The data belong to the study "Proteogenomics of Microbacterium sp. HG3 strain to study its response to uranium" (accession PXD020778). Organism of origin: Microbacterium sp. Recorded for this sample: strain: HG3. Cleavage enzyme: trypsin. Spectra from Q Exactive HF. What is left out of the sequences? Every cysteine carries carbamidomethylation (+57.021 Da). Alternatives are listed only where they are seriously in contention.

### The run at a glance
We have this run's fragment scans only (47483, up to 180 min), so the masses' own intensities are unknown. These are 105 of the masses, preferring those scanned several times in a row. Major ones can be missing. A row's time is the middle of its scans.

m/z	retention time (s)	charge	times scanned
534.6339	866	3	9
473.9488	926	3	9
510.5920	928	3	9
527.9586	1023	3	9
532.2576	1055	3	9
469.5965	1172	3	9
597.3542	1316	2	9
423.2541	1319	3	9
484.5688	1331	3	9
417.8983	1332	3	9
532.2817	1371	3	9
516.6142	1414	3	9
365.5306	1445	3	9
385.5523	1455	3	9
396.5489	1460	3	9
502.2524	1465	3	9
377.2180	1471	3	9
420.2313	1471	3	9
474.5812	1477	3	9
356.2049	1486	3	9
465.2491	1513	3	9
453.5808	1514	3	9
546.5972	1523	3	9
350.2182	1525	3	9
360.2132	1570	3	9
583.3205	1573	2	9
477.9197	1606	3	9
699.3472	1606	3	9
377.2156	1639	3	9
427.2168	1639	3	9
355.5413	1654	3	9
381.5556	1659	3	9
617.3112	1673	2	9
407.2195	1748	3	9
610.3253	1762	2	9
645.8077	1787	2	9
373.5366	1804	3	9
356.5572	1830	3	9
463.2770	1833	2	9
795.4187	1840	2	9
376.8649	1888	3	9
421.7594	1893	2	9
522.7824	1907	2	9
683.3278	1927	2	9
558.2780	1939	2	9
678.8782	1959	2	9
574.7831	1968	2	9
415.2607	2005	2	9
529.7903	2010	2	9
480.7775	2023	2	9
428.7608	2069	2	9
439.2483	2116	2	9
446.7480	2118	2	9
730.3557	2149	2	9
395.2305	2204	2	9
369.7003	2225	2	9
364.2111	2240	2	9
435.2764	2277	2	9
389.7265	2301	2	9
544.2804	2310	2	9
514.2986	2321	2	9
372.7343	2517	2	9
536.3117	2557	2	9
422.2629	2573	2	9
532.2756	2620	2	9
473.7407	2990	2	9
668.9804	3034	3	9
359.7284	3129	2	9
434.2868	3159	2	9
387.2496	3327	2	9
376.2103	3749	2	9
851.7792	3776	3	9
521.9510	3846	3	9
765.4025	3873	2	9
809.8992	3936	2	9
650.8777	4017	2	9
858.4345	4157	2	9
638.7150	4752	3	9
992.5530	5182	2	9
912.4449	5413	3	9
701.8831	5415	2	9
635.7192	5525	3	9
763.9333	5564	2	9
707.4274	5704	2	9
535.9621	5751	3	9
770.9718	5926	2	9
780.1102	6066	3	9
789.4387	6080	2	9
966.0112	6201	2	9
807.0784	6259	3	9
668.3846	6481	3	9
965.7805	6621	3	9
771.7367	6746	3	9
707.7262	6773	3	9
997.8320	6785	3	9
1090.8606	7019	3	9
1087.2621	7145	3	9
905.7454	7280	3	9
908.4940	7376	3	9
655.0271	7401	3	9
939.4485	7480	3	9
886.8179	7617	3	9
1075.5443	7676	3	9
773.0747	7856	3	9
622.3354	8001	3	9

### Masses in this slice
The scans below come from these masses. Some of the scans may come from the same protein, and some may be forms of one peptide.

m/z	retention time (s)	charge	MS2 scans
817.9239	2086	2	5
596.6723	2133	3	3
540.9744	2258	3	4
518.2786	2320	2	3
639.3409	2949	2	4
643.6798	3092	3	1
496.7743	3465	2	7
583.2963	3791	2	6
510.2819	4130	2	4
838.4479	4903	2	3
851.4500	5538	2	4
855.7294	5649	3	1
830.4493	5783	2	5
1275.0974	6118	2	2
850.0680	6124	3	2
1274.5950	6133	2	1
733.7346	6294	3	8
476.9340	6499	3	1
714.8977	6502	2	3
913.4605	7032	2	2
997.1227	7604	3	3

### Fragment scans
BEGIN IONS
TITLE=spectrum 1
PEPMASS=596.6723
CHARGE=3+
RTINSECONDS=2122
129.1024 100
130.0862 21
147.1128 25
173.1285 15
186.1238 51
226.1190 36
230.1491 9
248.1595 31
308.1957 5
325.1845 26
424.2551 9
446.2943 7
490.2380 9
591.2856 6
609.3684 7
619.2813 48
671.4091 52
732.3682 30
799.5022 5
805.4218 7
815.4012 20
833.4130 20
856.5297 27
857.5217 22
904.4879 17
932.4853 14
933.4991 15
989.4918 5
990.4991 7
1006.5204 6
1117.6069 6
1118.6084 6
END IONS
Fragment ions: y1-H2O+ at 129.1024; y6+ at 671.4091; internal-GK at 186.1238; b5+ at 619.2813; internal-PQ at 226.1190; y2+ at 248.1595; b6+ at 732.3682; y8+ at 856.5297; internal-PQV at 325.1845; y1+ at 147.1128; y1-NH3+ at 130.0862; b7+ at 833.4130; b7-H2O+ at 815.4012; a8+ at 904.4879; b8+ at 932.4853; internal-PQVV at 424.2551; b4+ at 490.2380; y2-H2O+ at 230.1491; y4+ at 446.2943; a7+ at 805.4218; b10+ M+1 at 1118.6084; a5+ at 591.2856; b10+ at 1117.6069; y7+ at 799.5022; b9+ at 989.4918
Best hit: REGFELTVGKPQVVTK, 99%

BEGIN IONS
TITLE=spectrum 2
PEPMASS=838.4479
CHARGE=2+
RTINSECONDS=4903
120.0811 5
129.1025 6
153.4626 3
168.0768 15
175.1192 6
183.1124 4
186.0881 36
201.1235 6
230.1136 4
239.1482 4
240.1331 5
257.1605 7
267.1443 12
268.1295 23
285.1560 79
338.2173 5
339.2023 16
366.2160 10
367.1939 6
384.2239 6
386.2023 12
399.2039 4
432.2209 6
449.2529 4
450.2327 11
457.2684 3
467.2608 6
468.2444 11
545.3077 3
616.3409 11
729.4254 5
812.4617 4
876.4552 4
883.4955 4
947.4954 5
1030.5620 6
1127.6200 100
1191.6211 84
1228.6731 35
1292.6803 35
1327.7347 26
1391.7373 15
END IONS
Fragment ions: y10-CH4SO+ at 1127.6200; y10+ at 1191.6211; b3+ at 285.1560; b2+ at 186.0881; y11-CH4SO+ at 1228.6731; y11+ at 1292.6803; y12-CH4SO+ at 1327.7347; b3-NH3+ at 268.1295; y12+ at 1391.7373; b2-H2O+ at 168.0768; b3-H2O+ at 267.1443; b5-NH3+ at 468.2444; y5+ at 616.3409; b4-H2O+ at 366.2160; a3+ at 257.1605; y1+ at 175.1192; b5-H2O+ at 467.2608; internal-VT at 201.1235; b4-NH3+ at 367.1939; b4+ at 384.2239; y3+ at 432.2209; y8+ at 947.4954; y6+ at 729.4254; imm. F at 120.0811; y7+ at 876.4552; y7-CH4SO+ at 812.4617; y8-CH4SO+ at 883.4955; internal-VT-H2O at 183.1124; y4+ at 545.3077
Best hit: QGVVTPFAM[Oxidation]IALQER, 99%

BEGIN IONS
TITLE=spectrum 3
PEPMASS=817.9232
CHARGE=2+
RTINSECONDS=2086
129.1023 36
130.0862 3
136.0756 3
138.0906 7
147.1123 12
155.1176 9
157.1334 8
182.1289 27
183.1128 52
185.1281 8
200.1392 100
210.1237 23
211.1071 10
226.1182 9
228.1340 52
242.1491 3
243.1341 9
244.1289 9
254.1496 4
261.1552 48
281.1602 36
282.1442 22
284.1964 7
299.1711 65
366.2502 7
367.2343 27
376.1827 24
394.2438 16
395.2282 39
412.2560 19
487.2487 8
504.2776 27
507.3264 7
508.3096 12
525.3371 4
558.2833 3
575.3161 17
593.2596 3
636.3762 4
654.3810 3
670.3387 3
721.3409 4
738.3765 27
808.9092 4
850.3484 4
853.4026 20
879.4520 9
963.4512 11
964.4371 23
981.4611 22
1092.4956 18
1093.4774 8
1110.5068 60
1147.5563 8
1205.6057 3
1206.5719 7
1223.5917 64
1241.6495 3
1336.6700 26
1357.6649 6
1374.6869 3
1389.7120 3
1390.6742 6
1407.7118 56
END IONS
Fragment ions: a2+ at 200.1392; b3+ at 299.1711; y10+ at 1223.5917; y9+ at 1110.5068; y12+ at 1407.7118; b2+ at 228.1340; y2+ at 261.1552; b4-NH3+ at 395.2282; b3-H2O+ at 281.1602; y1-H2O+ at 129.1023; y6+ at 738.3765; y4+ at 504.2776; y11+ at 1336.6700; y3+ at 376.1827; b2-H2O+ at 210.1237; y8-NH3+ at 964.4371; y8+ at 981.4611; b3-NH3+ at 282.1442; y7+ at 853.4026; b4+ at 412.2560; y9-H2O+ at 1092.4956; y5+ at 575.3161; b4-H2O+ at 394.2438; b5-NH3+ at 508.3096; y1+ at 147.1123; y8-H2O+ at 963.4512; b2-NH3+ at 211.1071; internal-LE at 243.1341; b8-H2O+ at 879.4520; y2-NH3+ at 244.1289; internal-AL-CO at 157.1334; y9-NH3+ at 1093.4774; internal-AL at 185.1281; y4-NH3+ at 487.2487; b5-H2O+ at 507.3264; y10-NH3+ at 1206.5719; internal-VAL at 284.1964; b12-NH3+ at 1357.6649; y12-NH3+ at 1390.6742; b6-H2O+ at 636.3762; p-H2O++ at 808.9092; b5+ at 525.3371; y12-H2O+ at 1389.7120; b11-H2O+ at 1241.6495; b6+ at 654.3810; imm. Y at 136.0756; y5-NH3+ at 558.2833; y1-NH3+ at 130.0862; b12+ at 1374.6869
Best hit: QVALLEQDYAKDNK, 99%

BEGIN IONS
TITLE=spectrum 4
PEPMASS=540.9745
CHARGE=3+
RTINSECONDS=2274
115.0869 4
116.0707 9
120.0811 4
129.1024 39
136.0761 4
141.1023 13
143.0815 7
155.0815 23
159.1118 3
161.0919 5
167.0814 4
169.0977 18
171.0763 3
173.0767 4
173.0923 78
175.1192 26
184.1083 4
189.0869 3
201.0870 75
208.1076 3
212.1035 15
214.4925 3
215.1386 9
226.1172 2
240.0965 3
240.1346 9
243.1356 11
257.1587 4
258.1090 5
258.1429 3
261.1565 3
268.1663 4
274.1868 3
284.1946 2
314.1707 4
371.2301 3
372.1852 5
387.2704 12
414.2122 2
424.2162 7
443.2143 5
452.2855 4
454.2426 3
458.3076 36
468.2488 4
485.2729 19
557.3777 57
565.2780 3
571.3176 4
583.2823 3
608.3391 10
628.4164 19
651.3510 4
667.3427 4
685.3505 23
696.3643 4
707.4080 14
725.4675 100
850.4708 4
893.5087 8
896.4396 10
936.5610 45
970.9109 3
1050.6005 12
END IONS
Fragment ions: y7+ at 725.4675; a2+ at 173.0923; b2+ at 201.0870; y5+ at 557.3777; y9+ at 936.5610; y4+ at 458.3076; y1+ at 175.1192; b6+ at 685.3505; y6+ at 628.4164; internal-LEKN at 485.2729; internal-PA at 169.0977; internal-NP at 212.1035; internal-PA-CO at 141.1023; y10+ at 1050.6005; y3+ at 387.2704; internal-EL at 243.1356; b8+ at 896.4396; internal-EL-CO at 215.1386; internal-EK-H2O at 240.1346; internal-EKN at 372.1852; b4+ at 443.2143; internal-PAV at 268.1663; b3+ at 314.1707; b6-H2O+ at 667.3427; y2-NH3+ at 257.1587; internal-NP-CO at 184.1083; internal-PAVAL at 452.2855; internal-EK at 258.1429; y2+ at 274.1868; internal-KNPN at 454.2426; internal-LEK at 371.2301; internal-VAL at 284.1946
Best hit: AELEKNPNPAVALVR, 99%

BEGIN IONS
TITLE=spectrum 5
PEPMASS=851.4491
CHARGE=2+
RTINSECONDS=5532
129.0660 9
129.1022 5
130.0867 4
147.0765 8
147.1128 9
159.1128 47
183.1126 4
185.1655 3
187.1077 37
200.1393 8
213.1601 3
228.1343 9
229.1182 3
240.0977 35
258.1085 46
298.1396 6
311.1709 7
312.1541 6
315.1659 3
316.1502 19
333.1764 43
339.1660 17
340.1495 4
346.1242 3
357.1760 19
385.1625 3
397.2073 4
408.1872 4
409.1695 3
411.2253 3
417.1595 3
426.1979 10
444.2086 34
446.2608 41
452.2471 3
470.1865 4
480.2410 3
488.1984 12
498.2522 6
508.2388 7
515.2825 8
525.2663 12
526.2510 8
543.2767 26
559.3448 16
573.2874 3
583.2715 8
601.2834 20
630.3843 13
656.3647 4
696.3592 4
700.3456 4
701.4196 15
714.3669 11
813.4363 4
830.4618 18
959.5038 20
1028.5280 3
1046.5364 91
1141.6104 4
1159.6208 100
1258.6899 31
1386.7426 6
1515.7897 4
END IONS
Fragment ions: y11+ at 1159.6208; y10+ at 1046.5364; a2+ at 159.1128; internal-EQ at 258.1085; y3+ at 333.1764; y4+ at 446.2608; b2+ at 187.1077; internal-EQ-H2O at 240.0977; b4+ at 444.2086; y12+ at 1258.6899; b5+ at 543.2767; y9+ at 959.5038; internal-VEQ at 357.1760; b3+ at 316.1502; y8+ at 830.4618; internal-VEQ-H2O at 339.1660; y5+ at 559.3448; y7+ at 701.4196; y6+ at 630.3843; b5-H2O+ at 525.2663; b4-H2O+ at 426.1979; y1+ at 147.1128; internal-QV at 228.1343; a5+ at 515.2825; internal-QV-CO at 200.1393; b5-NH3+ at 526.2510; y13+ at 1386.7426; b3-H2O+ at 298.1396; y1-H2O+ at 129.1022; y14+ at 1515.7897; b6+ at 656.3647; y1-NH3+ at 130.0867; y11-H2O+ at 1141.6104; y8-NH3+ at 813.4363; internal-SEE at 346.1242; internal-VE at 229.1182; y10-H2O+ at 1028.5280; internal-VI at 213.1601; internal-SEEA at 417.1595; internal-VI-CO at 185.1655; y3-H2O+ at 315.1659
Best hit: SVEQVISEEAAIIGEK, 99%

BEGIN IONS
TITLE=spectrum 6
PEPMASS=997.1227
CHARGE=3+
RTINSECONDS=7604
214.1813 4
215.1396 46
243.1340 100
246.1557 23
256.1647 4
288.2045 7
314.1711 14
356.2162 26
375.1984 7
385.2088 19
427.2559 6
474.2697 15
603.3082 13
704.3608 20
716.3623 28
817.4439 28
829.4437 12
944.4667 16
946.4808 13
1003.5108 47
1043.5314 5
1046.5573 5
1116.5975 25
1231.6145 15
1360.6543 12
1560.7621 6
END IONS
Fragment ions: none made
Best hit: not identified

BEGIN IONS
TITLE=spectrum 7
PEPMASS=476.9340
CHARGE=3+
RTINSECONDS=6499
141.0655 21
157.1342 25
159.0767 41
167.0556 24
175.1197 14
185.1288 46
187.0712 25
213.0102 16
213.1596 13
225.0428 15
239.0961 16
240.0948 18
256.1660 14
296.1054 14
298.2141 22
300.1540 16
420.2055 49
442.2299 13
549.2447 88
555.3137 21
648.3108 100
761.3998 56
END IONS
Fragment ions: y5+ at 648.3108; y4+ at 549.2447; y6+ at 761.3998; y3+ at 420.2055; internal-LA at 185.1288; a2+ at 159.0767; b2+ at 187.0712; internal-LA-CO at 157.1342; internal-LAL at 298.2141; b6+ at 555.3137; b3+ at 300.1540; internal-ALA at 256.1660; y1+ at 175.1197; internal-LV at 213.1596
Best hit: GELALAILVENMR, 99%

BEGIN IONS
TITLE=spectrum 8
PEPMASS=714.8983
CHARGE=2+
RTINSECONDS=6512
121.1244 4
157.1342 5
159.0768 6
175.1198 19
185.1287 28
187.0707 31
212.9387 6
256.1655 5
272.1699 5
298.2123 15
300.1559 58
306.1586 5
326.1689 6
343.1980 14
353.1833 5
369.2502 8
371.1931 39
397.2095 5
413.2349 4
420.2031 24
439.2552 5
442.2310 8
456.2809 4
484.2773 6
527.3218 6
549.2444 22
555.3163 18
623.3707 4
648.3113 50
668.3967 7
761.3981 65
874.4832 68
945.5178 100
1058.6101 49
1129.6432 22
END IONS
The same neutral mass as scan 7, in a different charge state and at about the same time. Shared peaks include scan 7's b2+, b3+, b6+, y1+, y3+, y4+, y5+ and y6+.
Fragment ions: y8+ at 945.5178; y7+ at 874.4832; y6+ at 761.3981; b3+ at 300.1559; y5+ at 648.3113; y9+ at 1058.6101; b4+ at 371.1931; b2+ at 187.0707; internal-LA at 185.1287; y3+ at 420.2031; y4+ at 549.2444; y10+ at 1129.6432; y1+ at 175.1198; b6+ at 555.3163; internal-LAL at 298.2123; a4+ at 343.1980; internal-LALA at 369.2502; b7+ at 668.3967; a6+ at 527.3218; b5+ at 484.2773; a2+ at 159.0768; internal-ALA at 256.1655; internal-LA-CO at 157.1342; y2+ at 306.1586; b4-H2O+ at 353.1833; a5+ at 456.2809
Best hit: GELALAILVENMR, 99%

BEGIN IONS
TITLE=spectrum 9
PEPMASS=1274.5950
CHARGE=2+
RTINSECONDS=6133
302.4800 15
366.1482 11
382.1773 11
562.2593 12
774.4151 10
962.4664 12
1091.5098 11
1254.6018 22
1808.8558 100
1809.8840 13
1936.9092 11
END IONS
Fragment ions: y16+ at 1808.8558; y11+ at 1254.6018; y5+ at 562.2593; y9+ at 962.4664; y17+ at 1936.9092; y10+ at 1091.5098; b3+ at 366.1482; internal-SFF at 382.1773; y7+ at 774.4151
Best hit: MSFFVQPTQEVYEGMVIGENSR, 90%

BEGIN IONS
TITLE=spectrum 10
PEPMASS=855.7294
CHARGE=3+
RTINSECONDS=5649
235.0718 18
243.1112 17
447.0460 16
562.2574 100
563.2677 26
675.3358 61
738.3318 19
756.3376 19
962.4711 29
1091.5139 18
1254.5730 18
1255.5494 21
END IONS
Fragment ions: y5+ at 562.2574; y6+ at 675.3358; y9+ at 962.4711; b6+ at 756.3376; b6-H2O+ at 738.3318; b2+ at 235.0718; y11+ at 1254.5730; y10+ at 1091.5139
Best hit: M[Oxidation]SFFVQPTEEVYEGMVIGENSR, 90%

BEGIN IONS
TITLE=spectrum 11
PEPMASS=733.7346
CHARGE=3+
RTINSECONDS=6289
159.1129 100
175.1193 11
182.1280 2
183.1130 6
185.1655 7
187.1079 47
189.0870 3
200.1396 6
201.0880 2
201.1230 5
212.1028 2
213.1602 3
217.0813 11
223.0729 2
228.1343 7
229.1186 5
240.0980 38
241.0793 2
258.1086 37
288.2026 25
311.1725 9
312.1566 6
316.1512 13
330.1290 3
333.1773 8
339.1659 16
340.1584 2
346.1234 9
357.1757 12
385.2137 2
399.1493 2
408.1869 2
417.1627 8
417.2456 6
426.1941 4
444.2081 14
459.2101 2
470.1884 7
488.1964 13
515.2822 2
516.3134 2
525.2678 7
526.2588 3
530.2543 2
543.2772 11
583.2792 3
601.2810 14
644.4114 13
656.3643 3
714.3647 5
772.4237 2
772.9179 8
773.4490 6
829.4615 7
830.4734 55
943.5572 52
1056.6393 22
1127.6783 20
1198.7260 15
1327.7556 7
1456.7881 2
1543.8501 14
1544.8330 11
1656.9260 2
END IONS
Relative to scan 5, this peptide measures about 497.30 Da heavier. The peaks in common include scan 5's b2+, b3+, b4+, b5+ and b6+. Shifted by that mass: that scan's y1+ to 644.4114 (y5+ here), y3+ to 830.4734 (y7+ here), y4+ to 943.5572 (y8+ here), y5+ to 1056.6393 (y9+ here), y6+ to 1127.6783 (y10+ here).
Fragment ions: a2+ at 159.1129; y7+ at 830.4734; y8+ at 943.5572; b2+ at 187.1079; internal-EQ-H2O at 240.0980; internal-EQ at 258.1086; y2+ at 288.2026; y9+ at 1056.6393; y10+ at 1127.6783; internal-VEQ-H2O at 339.1659; y11+ at 1198.7260; b4+ at 444.2081; y14+ at 1543.8501; b3+ at 316.1512; y5+ at 644.4114; internal-VEQ at 357.1757; b5+ at 543.2772; internal-SE at 217.0813; y1+ at 175.1193; internal-SEE at 346.1234; internal-SEEA at 417.1627; internal-QV at 228.1343; internal-VI-CO at 185.1655; y12+ at 1327.7556; b5-H2O+ at 525.2678; y3+ at 417.2456; y6+ at 773.4490; internal-IS-H2O at 183.1130; internal-QV-CO at 200.1396; internal-IS at 201.1230; internal-VE at 229.1186; b4-H2O+ at 426.1941; internal-VI at 213.1602; internal-EEA at 330.1290; internal-SE-CO at 189.0870; b6+ at 656.3643; y15+ at 1656.9260; y13+ at 1456.7881; y14++ at 772.4237; internal-ISEE at 459.2101; y4+ at 516.3134; a5+ at 515.2822; internal-EA at 201.0880
Best hit: SVEQVISEEAAIIGEKVELR, 99%

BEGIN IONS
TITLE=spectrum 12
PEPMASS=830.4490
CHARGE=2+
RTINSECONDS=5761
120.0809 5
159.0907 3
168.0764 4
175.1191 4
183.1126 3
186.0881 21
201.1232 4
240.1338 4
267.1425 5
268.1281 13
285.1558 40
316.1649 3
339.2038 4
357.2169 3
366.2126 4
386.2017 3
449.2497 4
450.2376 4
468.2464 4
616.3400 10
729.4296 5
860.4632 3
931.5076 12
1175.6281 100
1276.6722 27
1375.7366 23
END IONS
Compared with scan 2, this peptide measures about 16.00 Da lighter. Recurring here: scan 2's b2+, b3+, y1+, y5+ and y6+. Moved by the same mass: scan 2's y7+ to 860.4632, y8+ to 931.5076, y10+ to 1175.6281, y11+ to 1276.6722, y12+ to 1375.7366.
Fragment ions: y10+ at 1175.6281; b3+ at 285.1558; y11+ at 1276.6722; y12+ at 1375.7366; b2+ at 186.0881; b3-NH3+ at 268.1281; y8+ at 931.5076; y5+ at 616.3400; y6+ at 729.4296; b3-H2O+ at 267.1425; imm. F at 120.0809; y1+ at 175.1191; b2-H2O+ at 168.0764; b5-NH3+ at 468.2464; internal-VT at 201.1232; b4-H2O+ at 366.2126; internal-PFA at 316.1649; y7+ at 860.4632; internal-VT-H2O at 183.1126
Best hit: QGVVTPFAMIALQER, 99%

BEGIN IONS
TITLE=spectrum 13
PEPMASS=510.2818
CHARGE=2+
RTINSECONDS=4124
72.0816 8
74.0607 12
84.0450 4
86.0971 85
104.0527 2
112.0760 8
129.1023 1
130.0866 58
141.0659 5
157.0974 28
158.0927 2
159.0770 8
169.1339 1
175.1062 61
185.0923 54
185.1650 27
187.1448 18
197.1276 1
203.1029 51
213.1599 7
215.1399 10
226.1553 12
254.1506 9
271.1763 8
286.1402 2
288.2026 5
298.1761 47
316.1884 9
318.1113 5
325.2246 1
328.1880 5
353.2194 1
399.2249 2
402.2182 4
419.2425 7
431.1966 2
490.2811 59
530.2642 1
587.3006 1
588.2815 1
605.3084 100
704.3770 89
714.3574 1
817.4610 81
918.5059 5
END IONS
Fragment ions: y5+ at 605.3084; y6+ at 704.3770; imm. L/I at 86.0971; y7+ at 817.4610; a2+ at 175.1062; y4+ at 490.2811; b2-H2O+ at 185.0923; b2+ at 203.1029; b3-H2O+ at 298.1761; internal-LV-CO at 185.1650; internal-TL-CO at 187.1448; a1+ at 74.0607; internal-TL at 215.1399; b3+ at 316.1884; imm. V at 72.0816; y2-NH3+ at 271.1763; y3+ at 419.2425; internal-LV at 213.1599; y8+ at 918.5059; y2+ at 288.2026; internal-DAM at 318.1113; internal-LVD at 328.1880; y3-NH3+ at 402.2182; internal-DAML at 431.1966; internal-LVDA at 399.2249; y1-NH3+ at 158.0927; imm. M at 104.0527; internal-VDA at 286.1402; internal-TL-H2O at 197.1276; y5-NH3+ at 588.2815; y5-H2O+ at 587.3006
Best hit: TTLVDAMLR, 99%

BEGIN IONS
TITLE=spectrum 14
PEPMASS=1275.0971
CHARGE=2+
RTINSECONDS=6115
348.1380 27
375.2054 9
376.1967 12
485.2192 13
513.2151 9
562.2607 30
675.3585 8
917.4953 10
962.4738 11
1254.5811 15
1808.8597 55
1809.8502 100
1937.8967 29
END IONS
Relative to scan 10, this peptide measures about 15.99 Da lighter. Recurring here: that scan's y5+, y9+ and y11+.
Fragment ions: y16+ at 1809.8502; y5+ at 562.2607; y17+ at 1937.8967; b3-H2O+ at 348.1380; y11+ at 1254.5811; y3+ at 376.1967; y9+ at 962.4738; b4+ at 513.2151; internal-FVQ at 375.2054
Best hit: MSFFVQPTEEVYEGMVIGENSR, 75%; else MSFFVQPTQEVYEGMVIGENSR selected as M+1, 15%

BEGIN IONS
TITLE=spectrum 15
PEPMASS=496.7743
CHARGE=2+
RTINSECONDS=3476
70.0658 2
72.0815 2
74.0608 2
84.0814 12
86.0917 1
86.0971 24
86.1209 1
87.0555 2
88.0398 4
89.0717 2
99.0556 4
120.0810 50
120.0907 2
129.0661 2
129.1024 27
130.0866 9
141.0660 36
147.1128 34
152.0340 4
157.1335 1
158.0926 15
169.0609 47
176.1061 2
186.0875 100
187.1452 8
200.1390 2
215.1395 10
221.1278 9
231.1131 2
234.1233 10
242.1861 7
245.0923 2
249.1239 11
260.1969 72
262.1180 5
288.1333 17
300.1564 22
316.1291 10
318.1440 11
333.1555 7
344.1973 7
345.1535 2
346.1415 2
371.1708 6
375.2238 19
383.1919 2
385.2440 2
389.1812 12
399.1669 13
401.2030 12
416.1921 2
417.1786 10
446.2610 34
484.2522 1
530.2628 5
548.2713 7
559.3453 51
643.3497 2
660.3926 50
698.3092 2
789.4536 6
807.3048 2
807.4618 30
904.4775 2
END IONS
Fragment ions: b2+ at 186.0875; y2+ at 260.1969; y5+ at 559.3453; y6+ at 660.3926; imm. F at 120.0810; b2-NH3+ at 169.0609; y4+ at 446.2610; y1+ at 147.1128; y7+ at 807.4618; y1-H2O+ at 129.1024; imm. L/I at 86.0971; internal-IAD at 300.1564; y3+ at 375.2238; a2+ at 158.0926; imm. K-NH3 at 84.0814; internal-TIAD at 401.2030; internal-FT at 249.1239; b3-NH3+ at 316.1291; internal-NF-CO at 234.1233; internal-TI at 215.1395; b4-NH3+ at 417.1786; y1-NH3+ at 130.0866; internal-FT-CO at 221.1278; internal-TI-CO at 187.1452; y2-H2O+ at 242.1861; b3+ at 333.1555; y7-H2O+ at 789.4536; b5-NH3+ at 530.2628; internal-NF at 262.1180; imm. D at 88.0398; b4-H2O+ at 416.1921; internal-FT-H2O at 231.1131; imm. N at 87.0555; y8-NH3+ at 904.4775; imm. T at 74.0608
Best hit: ANFTIADLK, 75%; else ANFTIADIK, 25%

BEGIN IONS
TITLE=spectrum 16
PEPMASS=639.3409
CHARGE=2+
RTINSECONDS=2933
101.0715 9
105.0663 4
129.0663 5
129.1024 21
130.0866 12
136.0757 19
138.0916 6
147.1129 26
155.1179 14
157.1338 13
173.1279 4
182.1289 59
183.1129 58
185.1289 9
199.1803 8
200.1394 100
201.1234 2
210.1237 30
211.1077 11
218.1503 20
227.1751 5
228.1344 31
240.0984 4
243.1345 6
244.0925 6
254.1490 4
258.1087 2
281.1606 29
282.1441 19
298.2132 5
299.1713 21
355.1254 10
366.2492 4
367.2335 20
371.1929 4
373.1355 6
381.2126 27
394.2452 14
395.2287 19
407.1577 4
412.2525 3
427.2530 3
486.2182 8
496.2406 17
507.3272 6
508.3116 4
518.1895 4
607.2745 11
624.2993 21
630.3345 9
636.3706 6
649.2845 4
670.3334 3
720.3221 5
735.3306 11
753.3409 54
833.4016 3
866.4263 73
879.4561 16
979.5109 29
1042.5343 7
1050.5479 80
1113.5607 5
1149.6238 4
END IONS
Relative to scan 3, this peptide measures about 357.16 Da lighter. Shared peaks include that scan's b2+, b3+, b4+ and y1+. Shifted by that mass: scan 3's y5+ to 218.1503 (y2+ here), y6+ to 381.2126 (y3+ here), y7+ to 496.2406 (y4+ here), y8+ to 624.2993 (y5+ here), y9+ to 753.3409 (y6+ here).
Fragment ions: a2+ at 200.1394; y9+ at 1050.5479; y7+ at 866.4263; y6+ at 753.3409; b2+ at 228.1344; b2-H2O+ at 210.1237; y8+ at 979.5109; b3-H2O+ at 281.1606; y3+ at 381.2126; y1+ at 147.1129; y5+ at 624.2993; y1-H2O+ at 129.1024; b3+ at 299.1713; y2+ at 218.1503; b4-NH3+ at 395.2287; imm. Y at 136.0757; b3-NH3+ at 282.1441; y4+ at 496.2406; b8-H2O+ at 879.4561; b4-H2O+ at 394.2452; internal-AL-CO at 157.1338; y1-NH3+ at 130.0866; y5-NH3+ at 607.2745; y6-H2O+ at 735.3306; b2-NH3+ at 211.1077; internal-EQD-H2O at 355.1254; a1+ at 101.0715; internal-AL at 185.1289; p-H2O++ at 630.3345; internal-LEQD at 486.2182; internal-LL-CO at 199.1803; internal-LE at 243.1345; b5-H2O+ at 507.3272; b6-H2O+ at 636.3706; internal-QD at 244.0925; internal-EQD at 373.1355; internal-ALL at 298.2132; internal-LL at 227.1751; b10-H2O+ at 1113.5607; y10+ at 1149.6238; internal-QDY at 407.1577; internal-EQ-H2O at 240.0984; internal-LEQ at 371.1929; b5-NH3+ at 508.3116; internal-ALLE at 427.2530; b4+ at 412.2525; internal-EQ at 258.1087; y2-NH3+ at 201.1234
Best hit: QVALLEQDYAK, 99%

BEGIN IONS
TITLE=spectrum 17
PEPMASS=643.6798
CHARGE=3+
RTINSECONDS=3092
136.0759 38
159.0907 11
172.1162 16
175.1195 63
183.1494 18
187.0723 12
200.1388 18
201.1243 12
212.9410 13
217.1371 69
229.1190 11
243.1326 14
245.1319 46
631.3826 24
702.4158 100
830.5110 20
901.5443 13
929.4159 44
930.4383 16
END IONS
Fragment ions: y6+ at 702.4158; y1+ at 175.1195; b9+ at 929.4159; y5+ at 631.3826; y7+ at 830.5110; b2+ at 200.1388; internal-LE at 243.1326; y8+ at 901.5443; internal-AD at 187.0723
Best hit: KALEEADGDVAKATEILR, 90%

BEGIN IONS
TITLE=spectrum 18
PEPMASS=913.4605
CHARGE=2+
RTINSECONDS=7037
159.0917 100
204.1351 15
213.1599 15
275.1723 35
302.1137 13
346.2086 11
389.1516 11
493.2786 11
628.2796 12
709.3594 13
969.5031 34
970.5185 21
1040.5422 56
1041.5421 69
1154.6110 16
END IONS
Fragment ions: imm. W at 159.0917; y10+ M+1 at 1041.5421; y10+ at 1040.5422; y3+ at 275.1723; y9+ at 969.5031; y2+ at 204.1351; y7+ at 709.3594; internal-WD at 302.1137; y5+ at 493.2786; y4+ at 346.2086
Best hit: LSWDGNIAFLTDFAAGK, 90%

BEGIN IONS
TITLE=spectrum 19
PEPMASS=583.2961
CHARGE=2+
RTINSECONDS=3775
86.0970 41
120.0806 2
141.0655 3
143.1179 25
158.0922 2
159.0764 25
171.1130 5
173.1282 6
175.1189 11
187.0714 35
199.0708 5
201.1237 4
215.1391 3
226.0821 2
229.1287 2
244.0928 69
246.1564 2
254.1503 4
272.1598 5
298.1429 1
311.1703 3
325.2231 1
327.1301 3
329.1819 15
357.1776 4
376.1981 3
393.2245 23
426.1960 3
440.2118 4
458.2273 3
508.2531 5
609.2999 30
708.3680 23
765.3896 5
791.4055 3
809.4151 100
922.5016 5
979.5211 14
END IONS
Fragment ions: y7+ at 809.4151; b3+ at 244.0928; imm. L/I at 86.0970; b2+ at 187.0714; y5+ at 609.2999; internal-GI-CO at 143.1179; a2+ at 159.0764; y6+ at 708.3680; y3+ at 393.2245; a4+ at 329.1819; y9+ at 979.5211; y1+ at 175.1189; internal-TV-CO at 173.1282; y4+ at 508.2531; y8+ at 922.5016; internal-GIT at 272.1598; internal-GI at 171.1130; b4+ at 357.1776; internal-TV at 201.1237; b5-H2O+ at 440.2118; internal-GIT-H2O at 254.1503; b5+ at 458.2273; y3-NH3+ at 376.1981; internal-IT at 215.1391; y7-H2O+ at 791.4055; y2+ at 246.1564; imm. F at 120.0806; b3-H2O+ at 226.0821; y1-NH3+ at 158.0922; y2-NH3+ at 229.1287
Best hit: DAGITVTDFAR, 99%

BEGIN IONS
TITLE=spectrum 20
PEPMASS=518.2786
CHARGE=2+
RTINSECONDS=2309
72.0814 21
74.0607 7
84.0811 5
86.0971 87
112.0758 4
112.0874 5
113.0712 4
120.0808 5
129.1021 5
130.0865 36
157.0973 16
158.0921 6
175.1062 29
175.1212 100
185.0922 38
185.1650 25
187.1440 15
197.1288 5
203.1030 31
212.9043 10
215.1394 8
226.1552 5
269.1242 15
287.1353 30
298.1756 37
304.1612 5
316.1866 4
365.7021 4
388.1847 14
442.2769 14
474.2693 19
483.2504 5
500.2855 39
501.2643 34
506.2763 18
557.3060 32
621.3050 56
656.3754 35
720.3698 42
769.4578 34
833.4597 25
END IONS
Compared with scan 13, this peptide measures about 15.99 Da heavier. Shared peaks include scan 13's b2+ and b3+. Shifted by that mass: scan 13's y4+ to 506.2763, y5+ to 621.3050, y6+ to 720.3698, y7+ to 833.4597.
Fragment ions: y1+ at 175.1212; imm. L/I at 86.0971; y5+ at 621.3050; y6+ at 720.3698; b2-H2O+ at 185.0922; b3-H2O+ at 298.1756; y6-CH4SO+ at 656.3754; y7-CH4SO+ at 769.4578; y5-CH4SO+ at 557.3060; b2+ at 203.1030; a2+ at 175.1062; y7+ at 833.4597; imm. V at 72.0814; y4+ at 506.2763; internal-TL-CO at 187.1440; y4-CH4SO+ at 442.2769; internal-TL at 215.1394; a1+ at 74.0607; y1-NH3+ at 158.0921; internal-TL-H2O at 197.1288; imm. R-NH3 at 112.0874; b3+ at 316.1866
Best hit: TTLVDAM[Oxidation]LR, 99%

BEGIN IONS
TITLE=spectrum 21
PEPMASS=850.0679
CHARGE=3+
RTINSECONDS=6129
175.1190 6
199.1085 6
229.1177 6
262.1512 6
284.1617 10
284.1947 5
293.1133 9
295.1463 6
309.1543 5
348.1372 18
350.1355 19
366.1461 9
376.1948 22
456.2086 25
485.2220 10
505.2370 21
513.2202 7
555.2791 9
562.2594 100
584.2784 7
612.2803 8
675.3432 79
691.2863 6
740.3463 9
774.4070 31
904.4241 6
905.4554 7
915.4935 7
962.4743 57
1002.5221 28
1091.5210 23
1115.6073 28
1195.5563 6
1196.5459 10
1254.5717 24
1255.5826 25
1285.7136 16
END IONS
The same neutral mass as scan 9, in a different charge state and at about the same time. Shared peaks include that scan's b3+, y5+, y7+, y9+ and y10+.
Fragment ions: y5+ at 562.2594; y6+ at 675.3432; y9+ at 962.4743; y7+ at 774.4070; internal-PTQE at 456.2086; y11+ M+1 at 1255.5826; y11+ at 1254.5717; y10+ at 1091.5210; y3+ at 376.1948; y4+ at 505.2370; internal-YEG at 350.1355; b3-H2O+ at 348.1372; a4+ at 485.2220; b6+ at 740.3463; internal-PTQEV at 555.2791; b3+ at 366.1461; internal-YE at 293.1133; b5+ at 612.2803; b4+ at 513.2202; y8+ at 905.4554; internal-FF at 295.1463; y1+ at 175.1190; b10+ at 1195.5563; internal-EV at 229.1177; y2+ at 262.1512; internal-PT at 199.1085
Best hit: MSFFVQPTQEVYEGMVIGENSR, 99%

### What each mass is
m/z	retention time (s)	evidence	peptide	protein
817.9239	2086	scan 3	QVALLEQDYAKDNK	tsf
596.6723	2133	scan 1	REGFELTVGKPQVVTK	typA
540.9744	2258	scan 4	AELEKNPNPAVALVR	-
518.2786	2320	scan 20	TTLVDAM[Oxidation]LR	typA
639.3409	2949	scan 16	QVALLEQDYAK	tsf
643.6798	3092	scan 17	KALEEADGDVAKATEILR	tsf
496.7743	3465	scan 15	ANFTIADLK (I or L uncertain)	tsf
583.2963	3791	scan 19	DAGITVTDFAR	tsf
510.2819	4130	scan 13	TTLVDAMLR	typA
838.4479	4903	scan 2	QGVVTPFAM[Oxidation]IALQER	typA
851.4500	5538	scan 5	SVEQVISEEAAIIGEK	tsf
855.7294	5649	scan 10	M[Oxidation]SFFVQPTEEVYEGMVIGENSR	typA (or a close relative)
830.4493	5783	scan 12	QGVVTPFAMIALQER	typA
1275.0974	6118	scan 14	MSFFVQPTEEVYEGMVIGENSR (uncertain)	typA (or a close relative), if the peptide is right
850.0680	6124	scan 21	MSFFVQPTQEVYEGMVIGENSR	typA
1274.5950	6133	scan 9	MSFFVQPTQEVYEGMVIGENSR	typA
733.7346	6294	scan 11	SVEQVISEEAAIIGEKVELR	tsf
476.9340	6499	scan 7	GELALAILVENMR	typA
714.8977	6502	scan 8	GELALAILVENMR	typA
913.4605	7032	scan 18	LSWDGNIAFLTDFAAGK	-
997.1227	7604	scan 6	not assigned	-

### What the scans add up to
- Scans 1, 2, 7, 8, 9, 10, 12, 13, 20 and 21: 6 peptides of Translational GTPase TypA (typA, A0ACD4B2Q7, Microbacterium maritypicum). These scans cover residues 23-31, 389-417 and 519-555 of its 637 residues. 1 of the peptides could also come from a close relative. Scan 14 may belong here too.
- Scans 3, 5, 11, 15, 16, 17 and 19: 7 peptides of Translation elongation factor Ts (tsf, A0ACD4B1G6, Microbacterium maritypicum). These scans cover residues 2-10, 25-42, 120-139, 238-251 and 260-270 of its 275 residues.